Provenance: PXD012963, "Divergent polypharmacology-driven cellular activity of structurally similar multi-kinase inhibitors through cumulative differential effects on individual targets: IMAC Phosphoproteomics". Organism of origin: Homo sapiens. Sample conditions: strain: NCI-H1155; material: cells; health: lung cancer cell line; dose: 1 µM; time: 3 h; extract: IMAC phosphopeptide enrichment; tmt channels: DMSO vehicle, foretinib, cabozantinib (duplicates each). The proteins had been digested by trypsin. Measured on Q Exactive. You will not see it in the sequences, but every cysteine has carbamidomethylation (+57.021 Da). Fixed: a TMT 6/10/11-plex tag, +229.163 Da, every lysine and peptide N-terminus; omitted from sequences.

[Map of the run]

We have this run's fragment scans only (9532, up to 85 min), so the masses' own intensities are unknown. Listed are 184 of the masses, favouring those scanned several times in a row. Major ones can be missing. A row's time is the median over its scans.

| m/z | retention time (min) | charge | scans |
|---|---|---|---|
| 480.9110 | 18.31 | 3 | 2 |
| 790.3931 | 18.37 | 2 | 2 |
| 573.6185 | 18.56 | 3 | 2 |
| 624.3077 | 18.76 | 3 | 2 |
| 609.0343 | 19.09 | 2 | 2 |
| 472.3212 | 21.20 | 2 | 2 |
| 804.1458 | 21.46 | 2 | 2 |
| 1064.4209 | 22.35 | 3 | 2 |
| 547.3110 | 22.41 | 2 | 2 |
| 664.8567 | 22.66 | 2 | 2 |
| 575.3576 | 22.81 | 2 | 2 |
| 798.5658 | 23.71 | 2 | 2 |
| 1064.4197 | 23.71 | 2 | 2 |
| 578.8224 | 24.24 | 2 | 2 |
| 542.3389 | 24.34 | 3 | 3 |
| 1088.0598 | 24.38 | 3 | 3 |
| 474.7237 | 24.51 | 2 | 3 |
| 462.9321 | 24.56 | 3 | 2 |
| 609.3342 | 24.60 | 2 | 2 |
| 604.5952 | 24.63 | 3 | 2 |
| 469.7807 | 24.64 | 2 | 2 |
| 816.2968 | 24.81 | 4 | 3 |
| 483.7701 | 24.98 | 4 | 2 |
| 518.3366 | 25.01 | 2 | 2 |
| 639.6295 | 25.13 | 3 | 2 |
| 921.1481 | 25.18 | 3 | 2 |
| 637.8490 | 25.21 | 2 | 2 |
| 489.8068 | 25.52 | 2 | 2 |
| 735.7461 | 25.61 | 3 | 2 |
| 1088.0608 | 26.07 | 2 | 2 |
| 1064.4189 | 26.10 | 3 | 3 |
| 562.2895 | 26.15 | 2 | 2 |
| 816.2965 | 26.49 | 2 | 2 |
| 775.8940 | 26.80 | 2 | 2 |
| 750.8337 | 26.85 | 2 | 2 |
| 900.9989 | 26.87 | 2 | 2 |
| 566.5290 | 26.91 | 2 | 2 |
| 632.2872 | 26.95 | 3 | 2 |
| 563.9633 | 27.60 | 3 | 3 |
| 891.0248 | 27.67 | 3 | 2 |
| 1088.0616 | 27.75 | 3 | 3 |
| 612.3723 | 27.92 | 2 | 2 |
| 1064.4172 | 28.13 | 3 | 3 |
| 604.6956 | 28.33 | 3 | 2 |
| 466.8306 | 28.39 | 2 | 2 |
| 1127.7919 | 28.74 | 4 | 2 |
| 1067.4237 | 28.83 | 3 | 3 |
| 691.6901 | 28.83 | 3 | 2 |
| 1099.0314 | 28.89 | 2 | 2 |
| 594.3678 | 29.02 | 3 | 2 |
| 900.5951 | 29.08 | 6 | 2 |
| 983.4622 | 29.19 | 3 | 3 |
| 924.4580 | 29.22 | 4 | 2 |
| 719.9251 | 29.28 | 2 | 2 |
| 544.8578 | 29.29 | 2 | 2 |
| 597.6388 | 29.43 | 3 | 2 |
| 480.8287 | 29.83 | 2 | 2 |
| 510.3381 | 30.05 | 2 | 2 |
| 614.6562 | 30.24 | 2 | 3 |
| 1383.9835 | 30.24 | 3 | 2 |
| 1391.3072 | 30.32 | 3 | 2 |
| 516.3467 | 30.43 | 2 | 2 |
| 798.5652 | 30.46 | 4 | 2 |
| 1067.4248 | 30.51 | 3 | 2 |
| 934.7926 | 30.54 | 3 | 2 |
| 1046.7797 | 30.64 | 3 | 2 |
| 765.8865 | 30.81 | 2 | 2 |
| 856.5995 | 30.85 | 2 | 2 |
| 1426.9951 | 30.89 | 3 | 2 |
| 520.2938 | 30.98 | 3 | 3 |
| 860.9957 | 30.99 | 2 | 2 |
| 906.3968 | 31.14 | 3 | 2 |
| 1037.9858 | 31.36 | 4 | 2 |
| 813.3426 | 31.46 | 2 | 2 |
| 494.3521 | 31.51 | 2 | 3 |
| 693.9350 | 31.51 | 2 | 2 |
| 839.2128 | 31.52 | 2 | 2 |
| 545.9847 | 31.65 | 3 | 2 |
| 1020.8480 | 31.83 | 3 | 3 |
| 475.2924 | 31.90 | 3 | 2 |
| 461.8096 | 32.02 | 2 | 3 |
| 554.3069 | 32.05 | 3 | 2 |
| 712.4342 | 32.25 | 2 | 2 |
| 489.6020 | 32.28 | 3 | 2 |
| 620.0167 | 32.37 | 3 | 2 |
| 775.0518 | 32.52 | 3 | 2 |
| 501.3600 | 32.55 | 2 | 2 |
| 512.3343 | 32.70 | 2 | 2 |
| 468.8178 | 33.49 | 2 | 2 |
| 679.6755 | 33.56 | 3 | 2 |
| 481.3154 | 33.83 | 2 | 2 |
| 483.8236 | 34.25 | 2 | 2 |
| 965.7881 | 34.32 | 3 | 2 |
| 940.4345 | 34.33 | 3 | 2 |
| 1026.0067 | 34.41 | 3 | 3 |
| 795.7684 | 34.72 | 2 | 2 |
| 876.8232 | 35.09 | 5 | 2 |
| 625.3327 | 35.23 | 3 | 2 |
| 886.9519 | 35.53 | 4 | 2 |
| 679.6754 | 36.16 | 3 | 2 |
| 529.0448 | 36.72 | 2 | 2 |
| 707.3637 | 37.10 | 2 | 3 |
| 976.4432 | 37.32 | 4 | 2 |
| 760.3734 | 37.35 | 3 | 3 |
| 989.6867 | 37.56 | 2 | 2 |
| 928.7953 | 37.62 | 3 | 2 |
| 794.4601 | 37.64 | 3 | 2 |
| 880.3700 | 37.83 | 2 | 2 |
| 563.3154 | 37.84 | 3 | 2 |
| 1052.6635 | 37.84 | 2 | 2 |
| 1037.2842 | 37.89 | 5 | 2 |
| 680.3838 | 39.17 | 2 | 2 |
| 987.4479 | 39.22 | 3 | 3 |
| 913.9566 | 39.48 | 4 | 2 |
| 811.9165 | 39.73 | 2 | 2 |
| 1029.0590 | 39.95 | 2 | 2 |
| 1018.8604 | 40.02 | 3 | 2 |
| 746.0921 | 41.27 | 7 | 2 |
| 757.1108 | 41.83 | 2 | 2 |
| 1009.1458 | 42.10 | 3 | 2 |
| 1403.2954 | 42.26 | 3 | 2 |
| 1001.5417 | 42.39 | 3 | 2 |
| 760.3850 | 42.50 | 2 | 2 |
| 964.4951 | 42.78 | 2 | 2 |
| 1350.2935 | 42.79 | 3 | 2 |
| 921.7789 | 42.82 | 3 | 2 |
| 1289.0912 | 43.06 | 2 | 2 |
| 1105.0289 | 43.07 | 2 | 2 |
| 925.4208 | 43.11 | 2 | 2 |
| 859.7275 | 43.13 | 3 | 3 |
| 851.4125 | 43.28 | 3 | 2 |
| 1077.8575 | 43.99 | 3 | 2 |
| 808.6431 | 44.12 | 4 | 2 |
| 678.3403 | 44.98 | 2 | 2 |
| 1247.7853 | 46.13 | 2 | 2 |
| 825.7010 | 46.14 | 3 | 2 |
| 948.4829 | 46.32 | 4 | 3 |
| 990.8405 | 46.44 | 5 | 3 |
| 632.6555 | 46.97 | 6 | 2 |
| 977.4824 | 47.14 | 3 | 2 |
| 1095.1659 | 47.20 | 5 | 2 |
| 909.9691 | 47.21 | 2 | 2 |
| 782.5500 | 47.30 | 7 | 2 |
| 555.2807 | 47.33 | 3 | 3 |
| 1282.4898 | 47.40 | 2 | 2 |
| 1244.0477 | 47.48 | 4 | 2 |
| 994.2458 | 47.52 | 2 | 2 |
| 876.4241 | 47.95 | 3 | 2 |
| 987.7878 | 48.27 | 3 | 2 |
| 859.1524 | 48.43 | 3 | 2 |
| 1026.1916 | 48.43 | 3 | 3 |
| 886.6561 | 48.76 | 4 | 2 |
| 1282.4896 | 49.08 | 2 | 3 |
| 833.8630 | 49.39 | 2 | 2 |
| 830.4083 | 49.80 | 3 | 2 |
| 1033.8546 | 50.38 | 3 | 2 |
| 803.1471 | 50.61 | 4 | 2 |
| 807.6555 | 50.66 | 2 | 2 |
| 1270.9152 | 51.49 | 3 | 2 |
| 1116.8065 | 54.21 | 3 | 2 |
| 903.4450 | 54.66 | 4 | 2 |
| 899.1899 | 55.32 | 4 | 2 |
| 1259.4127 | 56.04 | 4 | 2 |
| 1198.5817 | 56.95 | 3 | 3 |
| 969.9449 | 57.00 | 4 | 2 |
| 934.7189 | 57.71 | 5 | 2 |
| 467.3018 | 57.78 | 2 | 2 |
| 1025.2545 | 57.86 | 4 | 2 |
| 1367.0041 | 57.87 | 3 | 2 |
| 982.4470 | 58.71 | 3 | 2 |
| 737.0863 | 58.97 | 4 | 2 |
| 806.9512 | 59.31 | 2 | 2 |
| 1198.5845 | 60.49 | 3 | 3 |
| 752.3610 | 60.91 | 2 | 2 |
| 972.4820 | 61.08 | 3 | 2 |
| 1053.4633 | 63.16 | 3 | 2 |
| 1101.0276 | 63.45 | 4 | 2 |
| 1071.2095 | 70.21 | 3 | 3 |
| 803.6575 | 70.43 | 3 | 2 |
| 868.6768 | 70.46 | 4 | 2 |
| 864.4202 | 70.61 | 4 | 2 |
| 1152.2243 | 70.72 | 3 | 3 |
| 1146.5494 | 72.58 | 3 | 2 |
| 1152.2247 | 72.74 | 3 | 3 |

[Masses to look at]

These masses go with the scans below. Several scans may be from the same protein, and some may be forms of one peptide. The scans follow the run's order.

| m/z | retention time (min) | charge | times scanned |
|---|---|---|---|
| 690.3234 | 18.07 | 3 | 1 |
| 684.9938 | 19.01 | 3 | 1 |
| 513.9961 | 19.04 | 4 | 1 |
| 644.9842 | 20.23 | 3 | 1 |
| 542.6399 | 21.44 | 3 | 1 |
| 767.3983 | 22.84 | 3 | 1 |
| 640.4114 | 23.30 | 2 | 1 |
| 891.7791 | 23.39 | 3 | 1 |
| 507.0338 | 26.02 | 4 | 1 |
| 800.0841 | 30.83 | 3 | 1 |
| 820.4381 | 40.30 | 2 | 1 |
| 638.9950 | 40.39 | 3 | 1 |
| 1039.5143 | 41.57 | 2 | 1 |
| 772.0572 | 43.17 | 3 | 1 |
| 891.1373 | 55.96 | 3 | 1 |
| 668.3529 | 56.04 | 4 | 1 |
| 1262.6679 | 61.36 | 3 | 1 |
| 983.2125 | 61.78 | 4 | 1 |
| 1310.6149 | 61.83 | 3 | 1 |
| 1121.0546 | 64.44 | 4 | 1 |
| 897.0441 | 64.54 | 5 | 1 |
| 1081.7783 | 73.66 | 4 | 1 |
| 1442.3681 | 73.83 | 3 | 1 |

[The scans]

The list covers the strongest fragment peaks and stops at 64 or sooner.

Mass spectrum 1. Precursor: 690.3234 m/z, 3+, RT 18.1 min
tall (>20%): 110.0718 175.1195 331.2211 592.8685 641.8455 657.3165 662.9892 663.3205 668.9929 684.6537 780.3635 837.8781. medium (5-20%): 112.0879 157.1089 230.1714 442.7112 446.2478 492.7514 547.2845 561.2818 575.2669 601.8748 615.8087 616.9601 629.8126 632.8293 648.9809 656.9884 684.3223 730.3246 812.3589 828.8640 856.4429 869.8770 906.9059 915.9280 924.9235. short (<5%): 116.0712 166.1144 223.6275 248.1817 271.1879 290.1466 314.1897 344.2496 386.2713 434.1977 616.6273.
Ion assignments:
110.07: imm H
112.09: imm R-NH3
157.11: y1-H2O
166.11: y2^2+
175.12: y1
223.63: y3^2+
230.17: intact tag
331.22: y2
386.27: b1
434.20: y6-NH3^2+
442.71: y6^2+
446.25: y3
575.27: y8^2+
668.99: prec-CH4SO^3+
684.32: prec-H2O^3+
684.65: prec-NH3^3+
730.32: y5-NH3
812.36: b10^2+
856.44: b5-CH4SO
869.88: b11^2+
Top candidate: RM[Oxidation]EEEQHHWDDRR
Conf.: secure, 99%
Alternatives: none

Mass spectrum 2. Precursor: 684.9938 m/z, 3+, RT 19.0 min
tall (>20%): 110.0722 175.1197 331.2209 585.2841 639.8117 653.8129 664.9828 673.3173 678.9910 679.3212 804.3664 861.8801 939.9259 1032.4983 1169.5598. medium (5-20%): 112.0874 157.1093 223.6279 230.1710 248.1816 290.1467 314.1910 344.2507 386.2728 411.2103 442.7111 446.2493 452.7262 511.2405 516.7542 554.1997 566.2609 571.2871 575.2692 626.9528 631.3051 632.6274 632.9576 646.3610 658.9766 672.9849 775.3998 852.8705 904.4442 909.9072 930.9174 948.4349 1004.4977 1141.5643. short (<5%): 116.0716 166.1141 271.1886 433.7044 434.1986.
Relative to scan 1, this peptide measures about 15.99 Da lighter. The peaks in common include that scan's b1, y1, y2, y2^2+, y3, y3^2+, y6^2+ and y8^2+. Shifted by that mass, divided by the ion's charge: scan 1's b10^2+ to 804.37, b11^2+ to 861.88.
Ion assignments:
110.07: imm H
112.09: imm R-NH3
157.11: y1-H2O
166.11: y2^2+
175.12: y1
223.63: y3^2+
230.17: intact tag
314.19: y2-NH3
331.22: y2
386.27: b1
433.70: y6-H2O^2+
434.20: y6-NH3^2+
442.71: y6^2+
446.25: y3
452.73: b5^2+
511.24: y7^2+
516.75: b6^2+
554.20: internal HWDD
566.26: y8-H2O^2+
575.27: y8^2+
585.28: b7^2+
646.36: b3
653.81: b8^2+
678.99: prec-H2O^3+
679.32: prec-NH3^3+
775.40: b4
804.37: b10^2+
852.87: b11-H2O^2+
861.88: b11^2+
904.44: b5
930.92: b12-H2O^2+
939.93: b12^2+
1032.50: b6
1141.56: a7
1169.56: b7
Top candidate: RMEEEQHHWDDRR
Conf.: secure, 99%
Alternatives: none

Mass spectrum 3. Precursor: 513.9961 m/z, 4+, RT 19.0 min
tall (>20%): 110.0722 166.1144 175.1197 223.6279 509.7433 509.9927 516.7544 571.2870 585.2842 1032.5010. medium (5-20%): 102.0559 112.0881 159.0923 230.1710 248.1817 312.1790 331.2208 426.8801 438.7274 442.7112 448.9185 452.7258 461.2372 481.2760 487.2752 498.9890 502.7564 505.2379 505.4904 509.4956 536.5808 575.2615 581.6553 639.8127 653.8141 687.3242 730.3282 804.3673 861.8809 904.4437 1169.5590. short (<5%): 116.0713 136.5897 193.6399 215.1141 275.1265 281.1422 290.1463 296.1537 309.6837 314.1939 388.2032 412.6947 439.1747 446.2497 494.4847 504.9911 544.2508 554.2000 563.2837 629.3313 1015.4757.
Same neutral mass as scan 2, at another charge and at about the same time. Recurring here: that scan's b10^2+, b11^2+, y1, y2, y2^2+, y3, y3^2+ and y6^2+.
Ion assignments:
102.06: imm E
110.07: imm H
112.09: imm R-NH3
159.09: imm W
166.11: y2^2+
175.12: y1
193.64: b1^2+
215.11: y3-NH3^2+
223.63: y3^2+
230.17: intact tag
275.13: internal HH
281.14: y4^2+
314.19: y2-NH3
331.22: y2
388.20: b4^2+
439.17: internal HWD
442.71: y6^2+
446.25: y3
452.73: b5^2+
509.50: prec-H2O^4+
509.74: prec-NH3^4+
509.99: prec-NH3^4+ M+1
516.75: b6^2+
536.58: b10^3+
544.25: y4-NH3
554.20: internal HWDD
585.28: b7^2+
629.33: b3-NH3
653.81: b8^2+
730.33: y5-NH3
804.37: b10^2+
861.88: b11^2+
904.44: b5
1015.48: b6-NH3
1032.50: b6
1169.56: b7
Top candidate: RMEEEQHHWDDRR
Conf.: secure, 99%
Alternatives: none

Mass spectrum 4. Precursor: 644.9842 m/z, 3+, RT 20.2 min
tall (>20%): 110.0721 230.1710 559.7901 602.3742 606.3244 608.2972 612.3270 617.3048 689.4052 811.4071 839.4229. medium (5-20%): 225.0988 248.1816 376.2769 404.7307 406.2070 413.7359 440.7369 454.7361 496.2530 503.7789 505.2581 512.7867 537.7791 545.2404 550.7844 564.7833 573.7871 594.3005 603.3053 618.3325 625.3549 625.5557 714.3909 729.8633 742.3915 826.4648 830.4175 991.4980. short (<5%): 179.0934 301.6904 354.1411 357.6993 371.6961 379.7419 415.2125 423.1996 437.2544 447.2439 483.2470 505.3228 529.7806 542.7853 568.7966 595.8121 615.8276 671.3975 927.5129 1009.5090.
Ion assignments:
110.07: imm H
225.10: internal HS
230.17: intact tag
301.69: y3^2+
371.70: b5^2+
376.28: y1
404.73: y5-H2O^2+
406.21: b6-H3PO4^2+
413.74: y5^2+
423.20: internal PTHS
454.74: b7-H3PO4^2+
503.78: y7-H2O^2+
505.26: b8-H3PO4^2+
505.32: y2
512.79: y7^2+
545.24: b8-H2O^2+
573.79: b9-H3PO4^2+
602.37: y3
612.33: prec-H3PO4^3+
615.83: y9-H3PO4^2+
617.30: b10-H3PO4^2+
671.40: y4-H2O
689.41: y4
714.39: a5
729.86: y12-H3PO4^2+
742.39: b5
811.41: b6-H3PO4
826.46: y5
927.51: y6
1009.51: b8-H3PO4
Top candidate: FNGGHS[Phospho]PTHSPEK
Conf.: secure, 99%
Alternatives: none

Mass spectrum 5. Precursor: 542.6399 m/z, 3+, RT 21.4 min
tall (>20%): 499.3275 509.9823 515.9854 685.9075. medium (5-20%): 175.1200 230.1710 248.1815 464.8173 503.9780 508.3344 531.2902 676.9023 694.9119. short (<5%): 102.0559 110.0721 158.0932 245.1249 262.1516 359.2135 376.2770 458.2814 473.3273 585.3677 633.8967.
Ion assignments:
102.06: imm E
158.09: y1-NH3
175.12: y1
230.17: intact tag
245.12: y2-NH3
262.15: y2
359.21: b1
458.28: b2
464.82: b4^2+
499.33: b5-H3PO4^2+
509.98: prec-H3PO4^3+
531.29: y5
585.37: y9-H3PO4^2+
633.90: b8-H3PO4^2+
Top candidate: EVIKS[Phospho]PTASR
Conf.: secure, 99%
Alternatives: none

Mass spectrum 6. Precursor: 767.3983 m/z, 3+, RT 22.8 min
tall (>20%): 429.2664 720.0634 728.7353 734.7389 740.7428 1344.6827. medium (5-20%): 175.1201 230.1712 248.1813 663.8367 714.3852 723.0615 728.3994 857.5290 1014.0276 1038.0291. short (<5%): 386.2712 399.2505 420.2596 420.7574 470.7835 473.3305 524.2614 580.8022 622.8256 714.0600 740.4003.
Ion assignments:
175.12: y1
230.17: intact tag
386.27: b1
420.76: y5-NH3^2+
429.27: y5^2+
470.78: y6-H3PO4^2+
524.26: b7^2+
580.80: b8^2+
857.53: y5
1344.68: b10-H3PO4
Top candidate: RQEMESGITT[Phospho]PPKMR picked at isotope +1
Conf.: favoured, 75%
Alternatives: none

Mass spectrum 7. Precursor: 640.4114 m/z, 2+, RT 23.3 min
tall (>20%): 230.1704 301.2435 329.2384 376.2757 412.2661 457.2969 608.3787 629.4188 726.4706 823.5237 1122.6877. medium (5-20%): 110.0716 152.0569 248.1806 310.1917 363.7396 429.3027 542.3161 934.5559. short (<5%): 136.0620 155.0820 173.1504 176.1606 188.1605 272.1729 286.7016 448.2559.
Ion assignments:
155.08: internal PG
230.17: intact tag
301.24: a1
329.24: b1
363.74: y5^2+
376.28: y1
412.27: y6^2+
429.30: a2
448.26: internal PPGPV
457.30: b2
629.42: y4
726.47: y5
823.52: y6
934.56: y7-NH3
Top candidate: VQPPGPVK
Conf.: secure, 98%
Alternatives: none

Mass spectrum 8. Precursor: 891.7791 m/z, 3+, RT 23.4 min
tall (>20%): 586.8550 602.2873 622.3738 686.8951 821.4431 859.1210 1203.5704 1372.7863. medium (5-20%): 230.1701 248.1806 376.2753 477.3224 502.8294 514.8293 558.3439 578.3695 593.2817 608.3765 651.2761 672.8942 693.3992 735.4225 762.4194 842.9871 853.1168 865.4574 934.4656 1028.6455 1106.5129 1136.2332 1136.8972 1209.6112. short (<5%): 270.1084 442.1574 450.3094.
Ion assignments:
230.17: intact tag
270.11: internal PGD
376.28: y1
442.16: internal PGDGD
450.31: b5^2+
477.32: y2
514.83: b6^2+
558.34: b7^2+
578.37: y3
586.86: b8^2+
602.29: y10-H3PO4^2+
622.37: b9^2+
651.28: y10^2+
686.90: b10^2+
693.40: y4
735.42: b11^2+
762.42: y5-H3PO4
821.44: b13^2+
859.12: prec-H3PO4^3+
934.47: y7-H3PO4
1028.65: b6
1106.51: y9-H3PO4
1203.57: y10-H3PO4
1372.79: b10
Top candidate: AKAGLESGAEPGDGDS[Phospho]DTTK
Conf.: secure, 99%
Alternatives: none

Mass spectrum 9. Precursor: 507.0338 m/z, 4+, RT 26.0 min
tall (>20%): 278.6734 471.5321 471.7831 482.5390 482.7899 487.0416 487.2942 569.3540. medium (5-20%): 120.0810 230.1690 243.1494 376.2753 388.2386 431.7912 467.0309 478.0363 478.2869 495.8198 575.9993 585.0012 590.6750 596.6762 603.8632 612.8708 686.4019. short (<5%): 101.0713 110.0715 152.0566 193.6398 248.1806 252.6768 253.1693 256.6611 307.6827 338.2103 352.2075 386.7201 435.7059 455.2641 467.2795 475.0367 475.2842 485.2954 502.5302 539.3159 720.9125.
Ion assignments:
101.07: imm Q
120.08: imm F
193.64: b1^2+
230.17: intact tag
278.67: b3-H3PO4^2+
352.21: b4-H3PO4^2+
376.28: y1
431.79: y3^2+
435.71: b5-H2O^2+
482.54: prec-H3PO4^4+
482.79: prec-H3PO4^4+ M+1
495.82: y4^2+
502.53: prec-H2O^4+
569.35: y5^2+
603.86: y6-H2O^2+
612.87: y6^2+
686.40: y7^2+
720.91: y8-H3PO4^2+
Top candidate: RTS[Phospho]FSFQKEK
Conf.: favoured, 75%
Alternatives: RT[Phospho]SFSFQKEK - outside chance, 20%
Too few site-determining ions to place the modification firmly.

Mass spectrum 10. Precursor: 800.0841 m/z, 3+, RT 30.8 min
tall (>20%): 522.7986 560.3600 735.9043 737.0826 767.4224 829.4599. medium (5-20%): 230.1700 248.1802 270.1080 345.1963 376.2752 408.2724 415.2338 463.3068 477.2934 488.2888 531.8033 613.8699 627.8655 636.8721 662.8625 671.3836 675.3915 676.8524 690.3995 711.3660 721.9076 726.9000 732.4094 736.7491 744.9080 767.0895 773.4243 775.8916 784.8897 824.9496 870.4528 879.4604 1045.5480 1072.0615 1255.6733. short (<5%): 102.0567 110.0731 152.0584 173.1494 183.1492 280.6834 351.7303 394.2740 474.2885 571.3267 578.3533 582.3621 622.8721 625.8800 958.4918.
Ion assignments:
230.17: intact tag
270.11: internal PGD
280.68: y3^2+
345.20: b1
351.73: b2^2+
376.28: y1
408.27: b3^2+
415.23: y6^2+
463.31: y2
488.29: b4^2+
522.80: b5-H3PO4^2+
560.36: y3
571.33: b6-H3PO4^2+
627.87: b7-H3PO4^2+
671.38: b8-H3PO4^2+
675.39: y4
676.85: b7^2+
711.37: b8-H2O^2+
732.41: y5
735.90: b9-H3PO4^2+
767.09: prec-H3PO4^3+
767.42: prec-H3PO4^3+ M+1
775.89: b9-H2O^2+
784.89: b9^2+
829.46: y6
870.45: b12-H3PO4^2+
1255.67: y10
Top candidate: DKLCS[Phospho]PLSEPGDPSK picked at isotope +1
Conf.: secure, 99%
Alternatives: none

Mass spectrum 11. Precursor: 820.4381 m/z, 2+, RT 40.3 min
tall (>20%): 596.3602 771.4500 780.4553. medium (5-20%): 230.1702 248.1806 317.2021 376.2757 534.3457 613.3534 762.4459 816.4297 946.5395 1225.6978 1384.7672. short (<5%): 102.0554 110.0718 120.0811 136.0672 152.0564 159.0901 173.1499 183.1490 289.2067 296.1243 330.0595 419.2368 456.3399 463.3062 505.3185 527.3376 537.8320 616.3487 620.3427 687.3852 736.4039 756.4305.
Ion assignments:
230.17: intact tag
289.21: a1
317.20: b1
376.28: y1
463.31: y2
527.34: b3
534.35: y3
596.36: b4-H3PO4
613.35: y10-H3PO4^2+
736.40: y5
771.45: prec-H3PO4^2+
946.54: y7
1225.70: y10-H3PO4
Top candidate: SPIS[Phospho]PLSDASK
Conf.: secure, 99%
Alternatives: none

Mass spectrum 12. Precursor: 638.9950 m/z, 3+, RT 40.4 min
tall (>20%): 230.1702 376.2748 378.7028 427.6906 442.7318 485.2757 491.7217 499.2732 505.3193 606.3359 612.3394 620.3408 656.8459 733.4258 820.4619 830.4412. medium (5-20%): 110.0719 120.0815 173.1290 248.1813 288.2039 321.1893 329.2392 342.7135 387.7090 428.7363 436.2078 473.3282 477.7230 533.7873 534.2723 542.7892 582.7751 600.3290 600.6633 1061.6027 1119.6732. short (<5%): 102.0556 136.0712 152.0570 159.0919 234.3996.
Ion assignments:
102.06: imm E
159.09: imm W
230.17: intact tag
321.19: b3-H3PO4^2+
376.27: y1
378.70: b4-H3PO4^2+
427.69: b4^2+
442.73: b5-H3PO4^2+
491.72: b5^2+
499.27: b6-H3PO4^2+
505.32: y2
542.79: b7-H3PO4^2+
582.78: b7-H2O^2+
606.34: prec-H3PO4^3+
620.34: y3
656.85: b9-H3PO4^2+
733.43: y4
820.46: y5
1061.60: y7
Top candidate: RWS[Phospho]DQLSLDEK
Conf.: secure, 99%
Alternatives: none

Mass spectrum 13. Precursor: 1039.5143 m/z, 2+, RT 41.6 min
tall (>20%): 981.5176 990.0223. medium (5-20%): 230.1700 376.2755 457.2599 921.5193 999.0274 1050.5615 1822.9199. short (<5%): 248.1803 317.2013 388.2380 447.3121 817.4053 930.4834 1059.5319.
Ion assignments:
230.17: intact tag
317.20: b1
376.28: y1
388.24: b2
447.31: y2
457.26: b3-H3PO4
817.41: b6-H3PO4
921.52: y7
930.48: b7-H3PO4
1050.56: y8
1059.53: b8-H3PO4
Top candidate: SAS[Phospho]SSWLEGTSTQAK
Conf.: favoured, 75%
Alternatives: SASS[Phospho]SWLEGTSTQAK - outside chance, 10%; SASSS[Phospho]WLEGTSTQAK - outside chance, 10%
Too few site-determining ions to place the modification firmly.

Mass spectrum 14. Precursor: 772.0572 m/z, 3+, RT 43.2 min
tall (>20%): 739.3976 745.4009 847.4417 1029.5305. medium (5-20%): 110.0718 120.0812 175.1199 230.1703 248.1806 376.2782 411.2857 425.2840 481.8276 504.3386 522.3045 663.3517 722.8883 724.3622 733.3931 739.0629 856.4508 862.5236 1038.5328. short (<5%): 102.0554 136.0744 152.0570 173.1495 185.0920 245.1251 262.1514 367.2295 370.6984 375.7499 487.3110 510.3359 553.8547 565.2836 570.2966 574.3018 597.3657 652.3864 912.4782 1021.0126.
Ion assignments:
120.08: imm F
136.07: imm Y
175.12: y1
230.17: intact tag
245.13: y2-NH3
262.15: y2
375.75: b2^2+
425.28: b3^2+
481.83: b4^2+
510.34: b5^2+
522.30: y4
553.85: b6^2+
597.37: b7^2+
724.36: y6
739.06: prec-H3PO4^3+
739.40: prec-H3PO4^3+ M+1
847.44: b12-H3PO4^2+
Top candidate: YKVLGSSNS[Phospho]DSDLFSR picked at isotope +1
Conf.: favoured, 80%
Alternatives: YKVLGSS[Phospho]NSDSDLFSR picked at isotope +1 - outside chance, 10%
Too few site-determining ions to place the modification firmly.

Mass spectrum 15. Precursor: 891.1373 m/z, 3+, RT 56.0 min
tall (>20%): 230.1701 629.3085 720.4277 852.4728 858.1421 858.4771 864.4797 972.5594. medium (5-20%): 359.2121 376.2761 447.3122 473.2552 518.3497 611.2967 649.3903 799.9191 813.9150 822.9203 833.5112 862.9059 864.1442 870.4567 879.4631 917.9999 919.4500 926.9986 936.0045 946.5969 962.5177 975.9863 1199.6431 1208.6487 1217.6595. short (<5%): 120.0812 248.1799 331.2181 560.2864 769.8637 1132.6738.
Ion assignments:
230.17: intact tag
331.22: a1
359.21: b1
376.28: y1
447.31: y2
473.26: b2
518.35: y3
560.29: b3
629.31: b4-H3PO4
649.39: y4
720.43: y5
769.86: b9^2+
813.92: b10-H3PO4^2+
833.51: y6
858.14: prec-H3PO4^3+
858.48: prec-H3PO4^3+ M+1
862.91: b10^2+
870.46: b11-H3PO4^2+
919.45: b11^2+
927.00: b12-H3PO4^2+
946.60: y7
962.52: b13-H3PO4^2+
972.56: y13^2+
975.99: b12^2+
1132.67: y8
Top candidate: ENSS[Phospho]PENKNWLLAMAAK picked at isotope +1
Conf.: secure, 98%
Alternatives: none

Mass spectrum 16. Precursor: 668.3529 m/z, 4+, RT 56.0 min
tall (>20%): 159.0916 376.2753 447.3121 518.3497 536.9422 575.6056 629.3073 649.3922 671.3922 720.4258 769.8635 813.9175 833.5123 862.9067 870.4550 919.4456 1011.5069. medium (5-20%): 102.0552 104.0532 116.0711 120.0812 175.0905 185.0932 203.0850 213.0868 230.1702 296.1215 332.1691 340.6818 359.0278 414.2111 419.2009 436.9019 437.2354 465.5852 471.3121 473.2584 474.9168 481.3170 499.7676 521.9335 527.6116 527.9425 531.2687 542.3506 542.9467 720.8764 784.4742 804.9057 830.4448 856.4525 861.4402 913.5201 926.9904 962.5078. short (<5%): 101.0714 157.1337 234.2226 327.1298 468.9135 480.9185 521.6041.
Ion assignments:
102.06: imm E
104.05: imm M
159.09: imm W
175.09: internal AM-CO
203.09: internal AM
230.17: intact tag
376.28: y1
414.21: internal NWL
447.31: y2
473.26: b2
518.35: y3
629.31: b4-H3PO4
649.39: y4
720.43: y5
720.88: b9-H3PO4^2+
769.86: b9^2+
813.92: b10-H3PO4^2+
833.51: y6
862.91: b10^2+
870.46: b11-H3PO4^2+
919.45: b11^2+
1011.51: b13^2+
Top candidate: ENSS[Phospho]PENKNWLLAMAAK
Conf.: favoured, 65%
Alternatives: ENS[Phospho]SPENKNWLLAMAAK - outside chance, 35%
Too few site-determining ions to place the modification firmly.

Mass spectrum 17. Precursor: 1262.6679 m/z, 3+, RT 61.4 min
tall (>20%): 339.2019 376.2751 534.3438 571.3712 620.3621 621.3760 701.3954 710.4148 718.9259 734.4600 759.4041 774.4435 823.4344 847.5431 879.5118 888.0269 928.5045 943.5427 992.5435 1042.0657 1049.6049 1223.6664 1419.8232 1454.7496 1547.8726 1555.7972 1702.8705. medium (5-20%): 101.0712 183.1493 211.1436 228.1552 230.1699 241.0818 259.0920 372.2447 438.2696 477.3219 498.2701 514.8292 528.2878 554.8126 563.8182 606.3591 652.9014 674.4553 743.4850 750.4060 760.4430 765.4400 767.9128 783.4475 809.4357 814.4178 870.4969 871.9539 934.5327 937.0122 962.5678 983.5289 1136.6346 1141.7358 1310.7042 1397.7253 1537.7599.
Ion assignments:
101.07: imm Q
183.15: internal PL-CO
211.14: internal PL
230.17: intact tag
339.20: internal QPL
372.24: b3-H3PO4^2+
376.28: y1
438.27: internal PLQV
477.32: y2
498.27: b5-H2O^2+
514.83: b6-H3PO4^2+
534.34: y3
554.81: b6-H2O^2+
563.82: b6^2+
571.37: b7-H3PO4^2+
620.36: b7^2+
621.38: y4
652.90: b8-H3PO4^2+
710.41: b9-H3PO4^2+
734.46: y5
743.49: b3-H3PO4
750.41: b9-H2O^2+
759.40: b9^2+
774.44: b10-H3PO4^2+
814.42: b10-H2O^2+
823.43: b10^2+
847.54: y6
871.95: b11^2+
879.51: b12-H3PO4^2+
928.50: b12^2+
943.54: b13-H3PO4^2+
962.57: y7
983.53: b13-H2O^2+
1042.07: b14^2+
1049.60: y8
1136.63: y9
1141.74: b7-H3PO4
1223.67: y10
1310.70: y11
1397.73: y12
1419.82: b9-H3PO4
1454.75: y13
1547.87: b10-H3PO4
1555.80: y14
1702.87: y15
Top candidate: S[Phospho]KSATLLYDQPLQVFTGSSSSSDLISGTK picked at isotope +1
Conf.: probable, 85%
Alternatives: SKS[Phospho]ATLLYDQPLQVFTGSSSSSDLISGTK picked at isotope +1 - outside chance, 10%
Too few site-determining ions to place the modification firmly.

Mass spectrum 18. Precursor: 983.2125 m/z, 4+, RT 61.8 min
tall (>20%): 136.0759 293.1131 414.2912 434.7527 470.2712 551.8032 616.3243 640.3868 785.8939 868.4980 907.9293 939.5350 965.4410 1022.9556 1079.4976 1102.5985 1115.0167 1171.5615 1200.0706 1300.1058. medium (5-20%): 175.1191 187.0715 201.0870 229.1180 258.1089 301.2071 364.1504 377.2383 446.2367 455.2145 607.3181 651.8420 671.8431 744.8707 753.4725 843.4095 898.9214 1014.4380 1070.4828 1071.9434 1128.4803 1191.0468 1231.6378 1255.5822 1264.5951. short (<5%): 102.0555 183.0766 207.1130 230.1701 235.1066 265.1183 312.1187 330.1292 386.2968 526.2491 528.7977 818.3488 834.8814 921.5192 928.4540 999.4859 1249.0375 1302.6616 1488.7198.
Ion assignments:
102.06: imm E
136.08: imm Y
175.12: y1
183.08: internal EA-H2O
187.07: internal DA
201.09: internal EA
207.11: internal AY-CO
229.12: internal LD
230.17: intact tag
235.11: internal AY
258.11: internal AEG
265.12: internal YE-CO
293.11: internal YE
301.21: b1
312.12: internal EAE-H2O
330.13: internal EAE
364.15: internal AYE
386.30: a2
414.29: b2
446.24: y4
455.21: internal PELD
526.25: internal PELDA
607.32: y11-H3PO4^2+
640.39: b4
671.84: y12-H3PO4^2+
753.47: b5
785.89: y14-H3PO4^2+
834.88: y14^2+
843.41: y15-H3PO4^2+
868.50: b6
907.93: y16-H3PO4^2+
921.52: b7-H2O
928.45: y8-H3PO4
939.54: b7
965.44: y17-H3PO4^2+
999.49: y9-H3PO4
1014.44: y17^2+
1022.96: y18-H3PO4^2+
1071.94: y18^2+
1079.50: y19-H3PO4^2+
1102.60: b8
1115.02: y20-H3PO4^2+
1128.48: y19^2+
1171.56: y21-H3PO4^2+
1200.07: y22-H3PO4^2+
1231.64: b9
1264.60: y23-H3PO4^2+
1300.11: y24-H3PO4^2+
Top candidate: AIPELDAYEAEGLALDDEDVEELTAS[Phospho]QREAAER picked at isotope +2
Conf.: probable, 90%
Alternatives: AIPELDAYEAEGLALDDEDVEELT[Phospho]ASQREAAER picked at isotope +2 - outside chance, 10%
Too few site-determining ions to place the modification firmly.

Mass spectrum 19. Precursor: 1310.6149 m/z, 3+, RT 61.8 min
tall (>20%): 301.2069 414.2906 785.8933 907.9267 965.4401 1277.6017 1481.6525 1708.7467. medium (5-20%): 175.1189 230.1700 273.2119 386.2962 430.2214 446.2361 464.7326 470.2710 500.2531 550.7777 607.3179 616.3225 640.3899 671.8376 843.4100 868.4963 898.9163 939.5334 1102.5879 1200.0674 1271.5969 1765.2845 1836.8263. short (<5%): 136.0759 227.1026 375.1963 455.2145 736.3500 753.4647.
Ion assignments:
136.08: imm Y
175.12: y1
227.10: internal PE
230.17: intact tag
273.21: a1
301.21: b1
375.20: y3
386.30: a2
414.29: b2
430.22: y7^2+
446.24: y4
455.21: internal PELD
464.73: y8-H3PO4^2+
500.25: y9-H3PO4^2+
550.78: y10-H3PO4^2+
607.32: y11-H3PO4^2+
640.39: b4
671.84: y12-H3PO4^2+
753.46: b5
785.89: y14-H3PO4^2+
843.41: y15-H3PO4^2+
868.50: b6
907.93: y16-H3PO4^2+
939.53: b7
965.44: y17-H3PO4^2+
1102.59: b8
1200.07: y22-H3PO4^2+
Top candidate: AIPELDAYEAEGLALDDEDVEELTAS[Phospho]QREAAER picked at isotope +2
Conf.: probable, 90%
Alternatives: AIPELDAYEAEGLALDDEDVEELT[Phospho]ASQREAAER picked at isotope +2 - outside chance, 10%
Too few site-determining ions to place the modification firmly.

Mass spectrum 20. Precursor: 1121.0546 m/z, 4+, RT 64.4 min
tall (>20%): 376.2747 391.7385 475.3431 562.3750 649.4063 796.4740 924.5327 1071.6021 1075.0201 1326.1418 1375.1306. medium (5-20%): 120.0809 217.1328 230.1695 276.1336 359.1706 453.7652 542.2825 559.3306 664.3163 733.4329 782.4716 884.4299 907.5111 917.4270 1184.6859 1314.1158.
Ion assignments:
120.08: imm F
230.17: intact tag
276.13: internal FQ
359.17: internal NPF
376.27: y1
391.74: b5-H3PO4^2+
453.77: y6-H2O^2+
475.34: y2
542.28: b8-H3PO4^2+
562.38: y3
649.41: y4
664.32: b10-H3PO4^2+
782.47: b5-H3PO4
796.47: y5
907.51: y6-NH3
924.53: y6
1071.60: y7
1075.02: b15-H3PO4^2+
1184.69: y8
1326.14: b20-H3PO4^2+
1375.13: b20^2+
Top candidate: RIVS[Phospho]DGEDEDDSFKDTSSINPFNTSLFQFSSVK picked at isotope +2
Conf.: probable, 85%
Alternatives: none

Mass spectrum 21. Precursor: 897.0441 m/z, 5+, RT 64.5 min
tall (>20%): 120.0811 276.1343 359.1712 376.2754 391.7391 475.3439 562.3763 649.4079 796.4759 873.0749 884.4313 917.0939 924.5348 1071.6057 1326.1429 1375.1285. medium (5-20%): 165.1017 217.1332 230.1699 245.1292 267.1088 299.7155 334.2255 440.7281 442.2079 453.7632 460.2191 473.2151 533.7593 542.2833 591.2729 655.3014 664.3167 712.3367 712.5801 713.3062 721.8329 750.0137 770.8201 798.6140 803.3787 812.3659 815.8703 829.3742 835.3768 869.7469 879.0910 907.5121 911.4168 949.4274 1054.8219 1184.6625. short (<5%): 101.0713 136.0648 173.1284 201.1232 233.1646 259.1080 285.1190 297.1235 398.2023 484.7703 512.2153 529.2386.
Ion assignments:
101.07: imm Q
120.08: imm F
173.13: internal SI-CO
201.12: internal SI
217.13: internal PF-CO
230.17: intact tag
245.13: internal PF
276.13: internal FQ
299.72: b3^2+
334.23: b4-H3PO4^2+
359.17: internal NPF
376.28: y1
391.74: b5-H3PO4^2+
440.73: b5^2+
453.76: y6-H2O^2+
460.22: internal PFNT
473.22: internal NPFN
475.34: y2
484.77: b7-H3PO4^2+
533.76: b7^2+
542.28: b8-H3PO4^2+
562.38: y3
591.27: b8^2+
649.41: y4
664.32: b10-H3PO4^2+
713.31: b10^2+
721.83: b11-H3PO4^2+
770.82: b11^2+
796.48: y5
812.37: b17^3+
907.51: y6-NH3
917.09: b20^3+
924.53: y6
1071.61: y7
1326.14: b20-H3PO4^2+
1375.13: b20^2+
Top candidate: RIVS[Phospho]DGEDEDDSFKDTSSINPFNTSLFQFSSVK picked at isotope +2
Conf.: probable, 95%
Alternatives: none

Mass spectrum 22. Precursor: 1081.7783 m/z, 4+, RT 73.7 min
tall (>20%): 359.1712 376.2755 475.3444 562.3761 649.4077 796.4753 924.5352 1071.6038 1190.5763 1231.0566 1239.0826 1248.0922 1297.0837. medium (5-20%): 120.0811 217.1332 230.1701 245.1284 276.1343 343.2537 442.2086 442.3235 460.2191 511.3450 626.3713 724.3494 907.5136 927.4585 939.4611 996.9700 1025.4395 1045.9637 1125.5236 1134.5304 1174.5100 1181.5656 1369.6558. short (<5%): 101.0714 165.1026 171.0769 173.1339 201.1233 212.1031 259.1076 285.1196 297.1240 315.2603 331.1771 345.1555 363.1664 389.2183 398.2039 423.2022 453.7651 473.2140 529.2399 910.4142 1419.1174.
Ion assignments:
101.07: imm Q
120.08: imm F
201.12: internal SI
212.10: internal NP
217.13: internal PF-CO
230.17: intact tag
245.13: internal PF
276.13: internal FQ
315.26: a1
343.25: b1
345.16: internal FNT-H2O
359.17: internal NPF
363.17: internal FNT
376.28: y1
389.22: internal LFQ
423.20: internal FQF
442.32: b2
453.77: y6-H2O^2+
460.22: internal PFNT
473.21: internal NPFN
475.34: y2
511.35: b3-H3PO4
562.38: y3
626.37: b4-H3PO4
649.41: y4
724.35: b4
796.48: y5
907.51: y6-NH3
910.41: b6
924.54: y6
927.46: b7-H3PO4
939.46: b13-H3PO4^2+
996.97: b14-H3PO4^2+
1025.44: b7
1045.96: b14^2+
1071.60: y7
1134.53: b17-H3PO4^2+
1174.51: b17-H2O^2+
1231.06: b18-H2O^2+
1248.09: b19-H3PO4^2+
1297.08: b19^2+
Top candidate: IVS[Phospho]DGEDEDDSFKDTSSINPFNTSLFQFSSVK picked at isotope +1
Conf.: probable, 95%
Alternatives: none

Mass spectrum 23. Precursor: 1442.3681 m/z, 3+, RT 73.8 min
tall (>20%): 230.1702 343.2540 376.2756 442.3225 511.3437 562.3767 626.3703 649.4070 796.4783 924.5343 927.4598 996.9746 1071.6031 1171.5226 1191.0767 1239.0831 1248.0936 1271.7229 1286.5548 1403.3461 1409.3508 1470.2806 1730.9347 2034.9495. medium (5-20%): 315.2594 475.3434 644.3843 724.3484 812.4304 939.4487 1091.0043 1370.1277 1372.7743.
Ion assignments:
230.17: intact tag
315.26: a1
343.25: b1
376.28: y1
442.32: b2
475.34: y2
511.34: b3-H3PO4
562.38: y3
626.37: b4-H3PO4
649.41: y4
724.35: b4
796.48: y5
812.43: b6-H3PO4
924.53: y6
927.46: b7-H3PO4
996.97: b14-H3PO4^2+
1071.60: y7
1171.52: b9-H3PO4
1191.08: b18-H3PO4^2+
1248.09: b19-H3PO4^2+
1271.72: y9
1286.55: b10-H3PO4
1372.77: y10
1470.28: y22^2+
1730.93: y13
Top candidate: IVS[Phospho]DGEDEDDSFKDTSSINPFNTSLFQFSSVK picked at isotope +2
Conf.: secure, 99%
Alternatives: none

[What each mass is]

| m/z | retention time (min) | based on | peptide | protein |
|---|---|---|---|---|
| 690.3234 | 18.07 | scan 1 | RM[Oxidation]EEEQHHWDDRR | ZFR |
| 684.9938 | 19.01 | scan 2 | RMEEEQHHWDDRR | ZFR |
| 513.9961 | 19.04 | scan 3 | RMEEEQHHWDDRR | ZFR |
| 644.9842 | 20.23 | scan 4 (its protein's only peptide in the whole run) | FNGGHS[Phospho]PTHSPEK | CD2AP (rests on one peptide) |
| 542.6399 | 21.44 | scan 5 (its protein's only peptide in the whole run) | EVIKS[Phospho]PTASR | SASH1 (rests on one peptide) |
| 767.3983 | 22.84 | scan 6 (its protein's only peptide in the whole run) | RQEMESGITT[Phospho]PPKMR picked at isotope +1 (uncertain) | NF1, if the peptide is right (rests on one peptide) |
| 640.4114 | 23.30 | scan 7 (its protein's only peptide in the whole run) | VQPPGPVK | NUDCD3 (rests on one peptide) |
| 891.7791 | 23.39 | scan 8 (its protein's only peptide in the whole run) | AKAGLESGAEPGDGDS[Phospho]DTTK | DKC1 (rests on one peptide) |
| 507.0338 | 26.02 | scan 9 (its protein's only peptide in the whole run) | RTS[Phospho]FSFQKEK (site uncertain) | MAPKAP1 (rests on one peptide) |
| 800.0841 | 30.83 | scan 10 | DKLCS[Phospho]PLSEPGDPSK picked at isotope +1 | ZNF318 |
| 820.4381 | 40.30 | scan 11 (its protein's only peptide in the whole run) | SPIS[Phospho]PLSDASK | AFF3 (rests on one peptide) |
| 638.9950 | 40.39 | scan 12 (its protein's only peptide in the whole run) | RWS[Phospho]DQLSLDEK | WDFY3 (rests on one peptide) |
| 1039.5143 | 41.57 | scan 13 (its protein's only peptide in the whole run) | SAS[Phospho]SSWLEGTSTQAK (site uncertain) | PPP1R12C (rests on one peptide) |
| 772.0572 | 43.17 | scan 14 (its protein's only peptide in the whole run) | YKVLGSSNS[Phospho]DSDLFSR picked at isotope +1 (site uncertain) | TTBK2 (rests on one peptide) |
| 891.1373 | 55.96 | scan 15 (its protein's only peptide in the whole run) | ENSS[Phospho]PENKNWLLAMAAK picked at isotope +1 | DTL (rests on one peptide) |
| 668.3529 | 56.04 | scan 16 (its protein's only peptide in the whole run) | ENSS[Phospho]PENKNWLLAMAAK (site uncertain) | DTL (rests on one peptide) |
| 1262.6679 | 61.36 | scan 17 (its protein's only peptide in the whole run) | S[Phospho]KSATLLYDQPLQVFTGSSSSSDLISGTK picked at isotope +1 (site uncertain) | ERBIN (rests on one peptide) |
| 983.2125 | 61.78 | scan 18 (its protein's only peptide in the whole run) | AIPELDAYEAEGLALDDEDVEELTAS[Phospho]QREAAER picked at isotope +2 (site uncertain) | MCM2 (rests on one peptide) |
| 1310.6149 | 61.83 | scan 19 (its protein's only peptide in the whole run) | AIPELDAYEAEGLALDDEDVEELTAS[Phospho]QREAAER picked at isotope +2 (site uncertain) | MCM2 (rests on one peptide) |
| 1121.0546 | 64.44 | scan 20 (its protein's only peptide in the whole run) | RIVS[Phospho]DGEDEDDSFKDTSSINPFNTSLFQFSSVK picked at isotope +2 | ERCC6L (rests on one peptide) |
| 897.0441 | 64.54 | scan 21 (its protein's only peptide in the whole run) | RIVS[Phospho]DGEDEDDSFKDTSSINPFNTSLFQFSSVK picked at isotope +2 | ERCC6L (rests on one peptide) |
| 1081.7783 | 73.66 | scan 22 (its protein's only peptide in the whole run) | IVS[Phospho]DGEDEDDSFKDTSSINPFNTSLFQFSSVK picked at isotope +1 | ERCC6L (rests on one peptide) |
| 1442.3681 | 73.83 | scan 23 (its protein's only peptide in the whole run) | IVS[Phospho]DGEDEDDSFKDTSSINPFNTSLFQFSSVK picked at isotope +2 | ERCC6L (rests on one peptide) |

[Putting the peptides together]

- Scans 20, 21, 22 and 23: 2 peptides of DNA excision repair protein ERCC-6-like (ERCC6L, Q2NKX8). These scans cover residues 1025-1057 of its 1250 residues.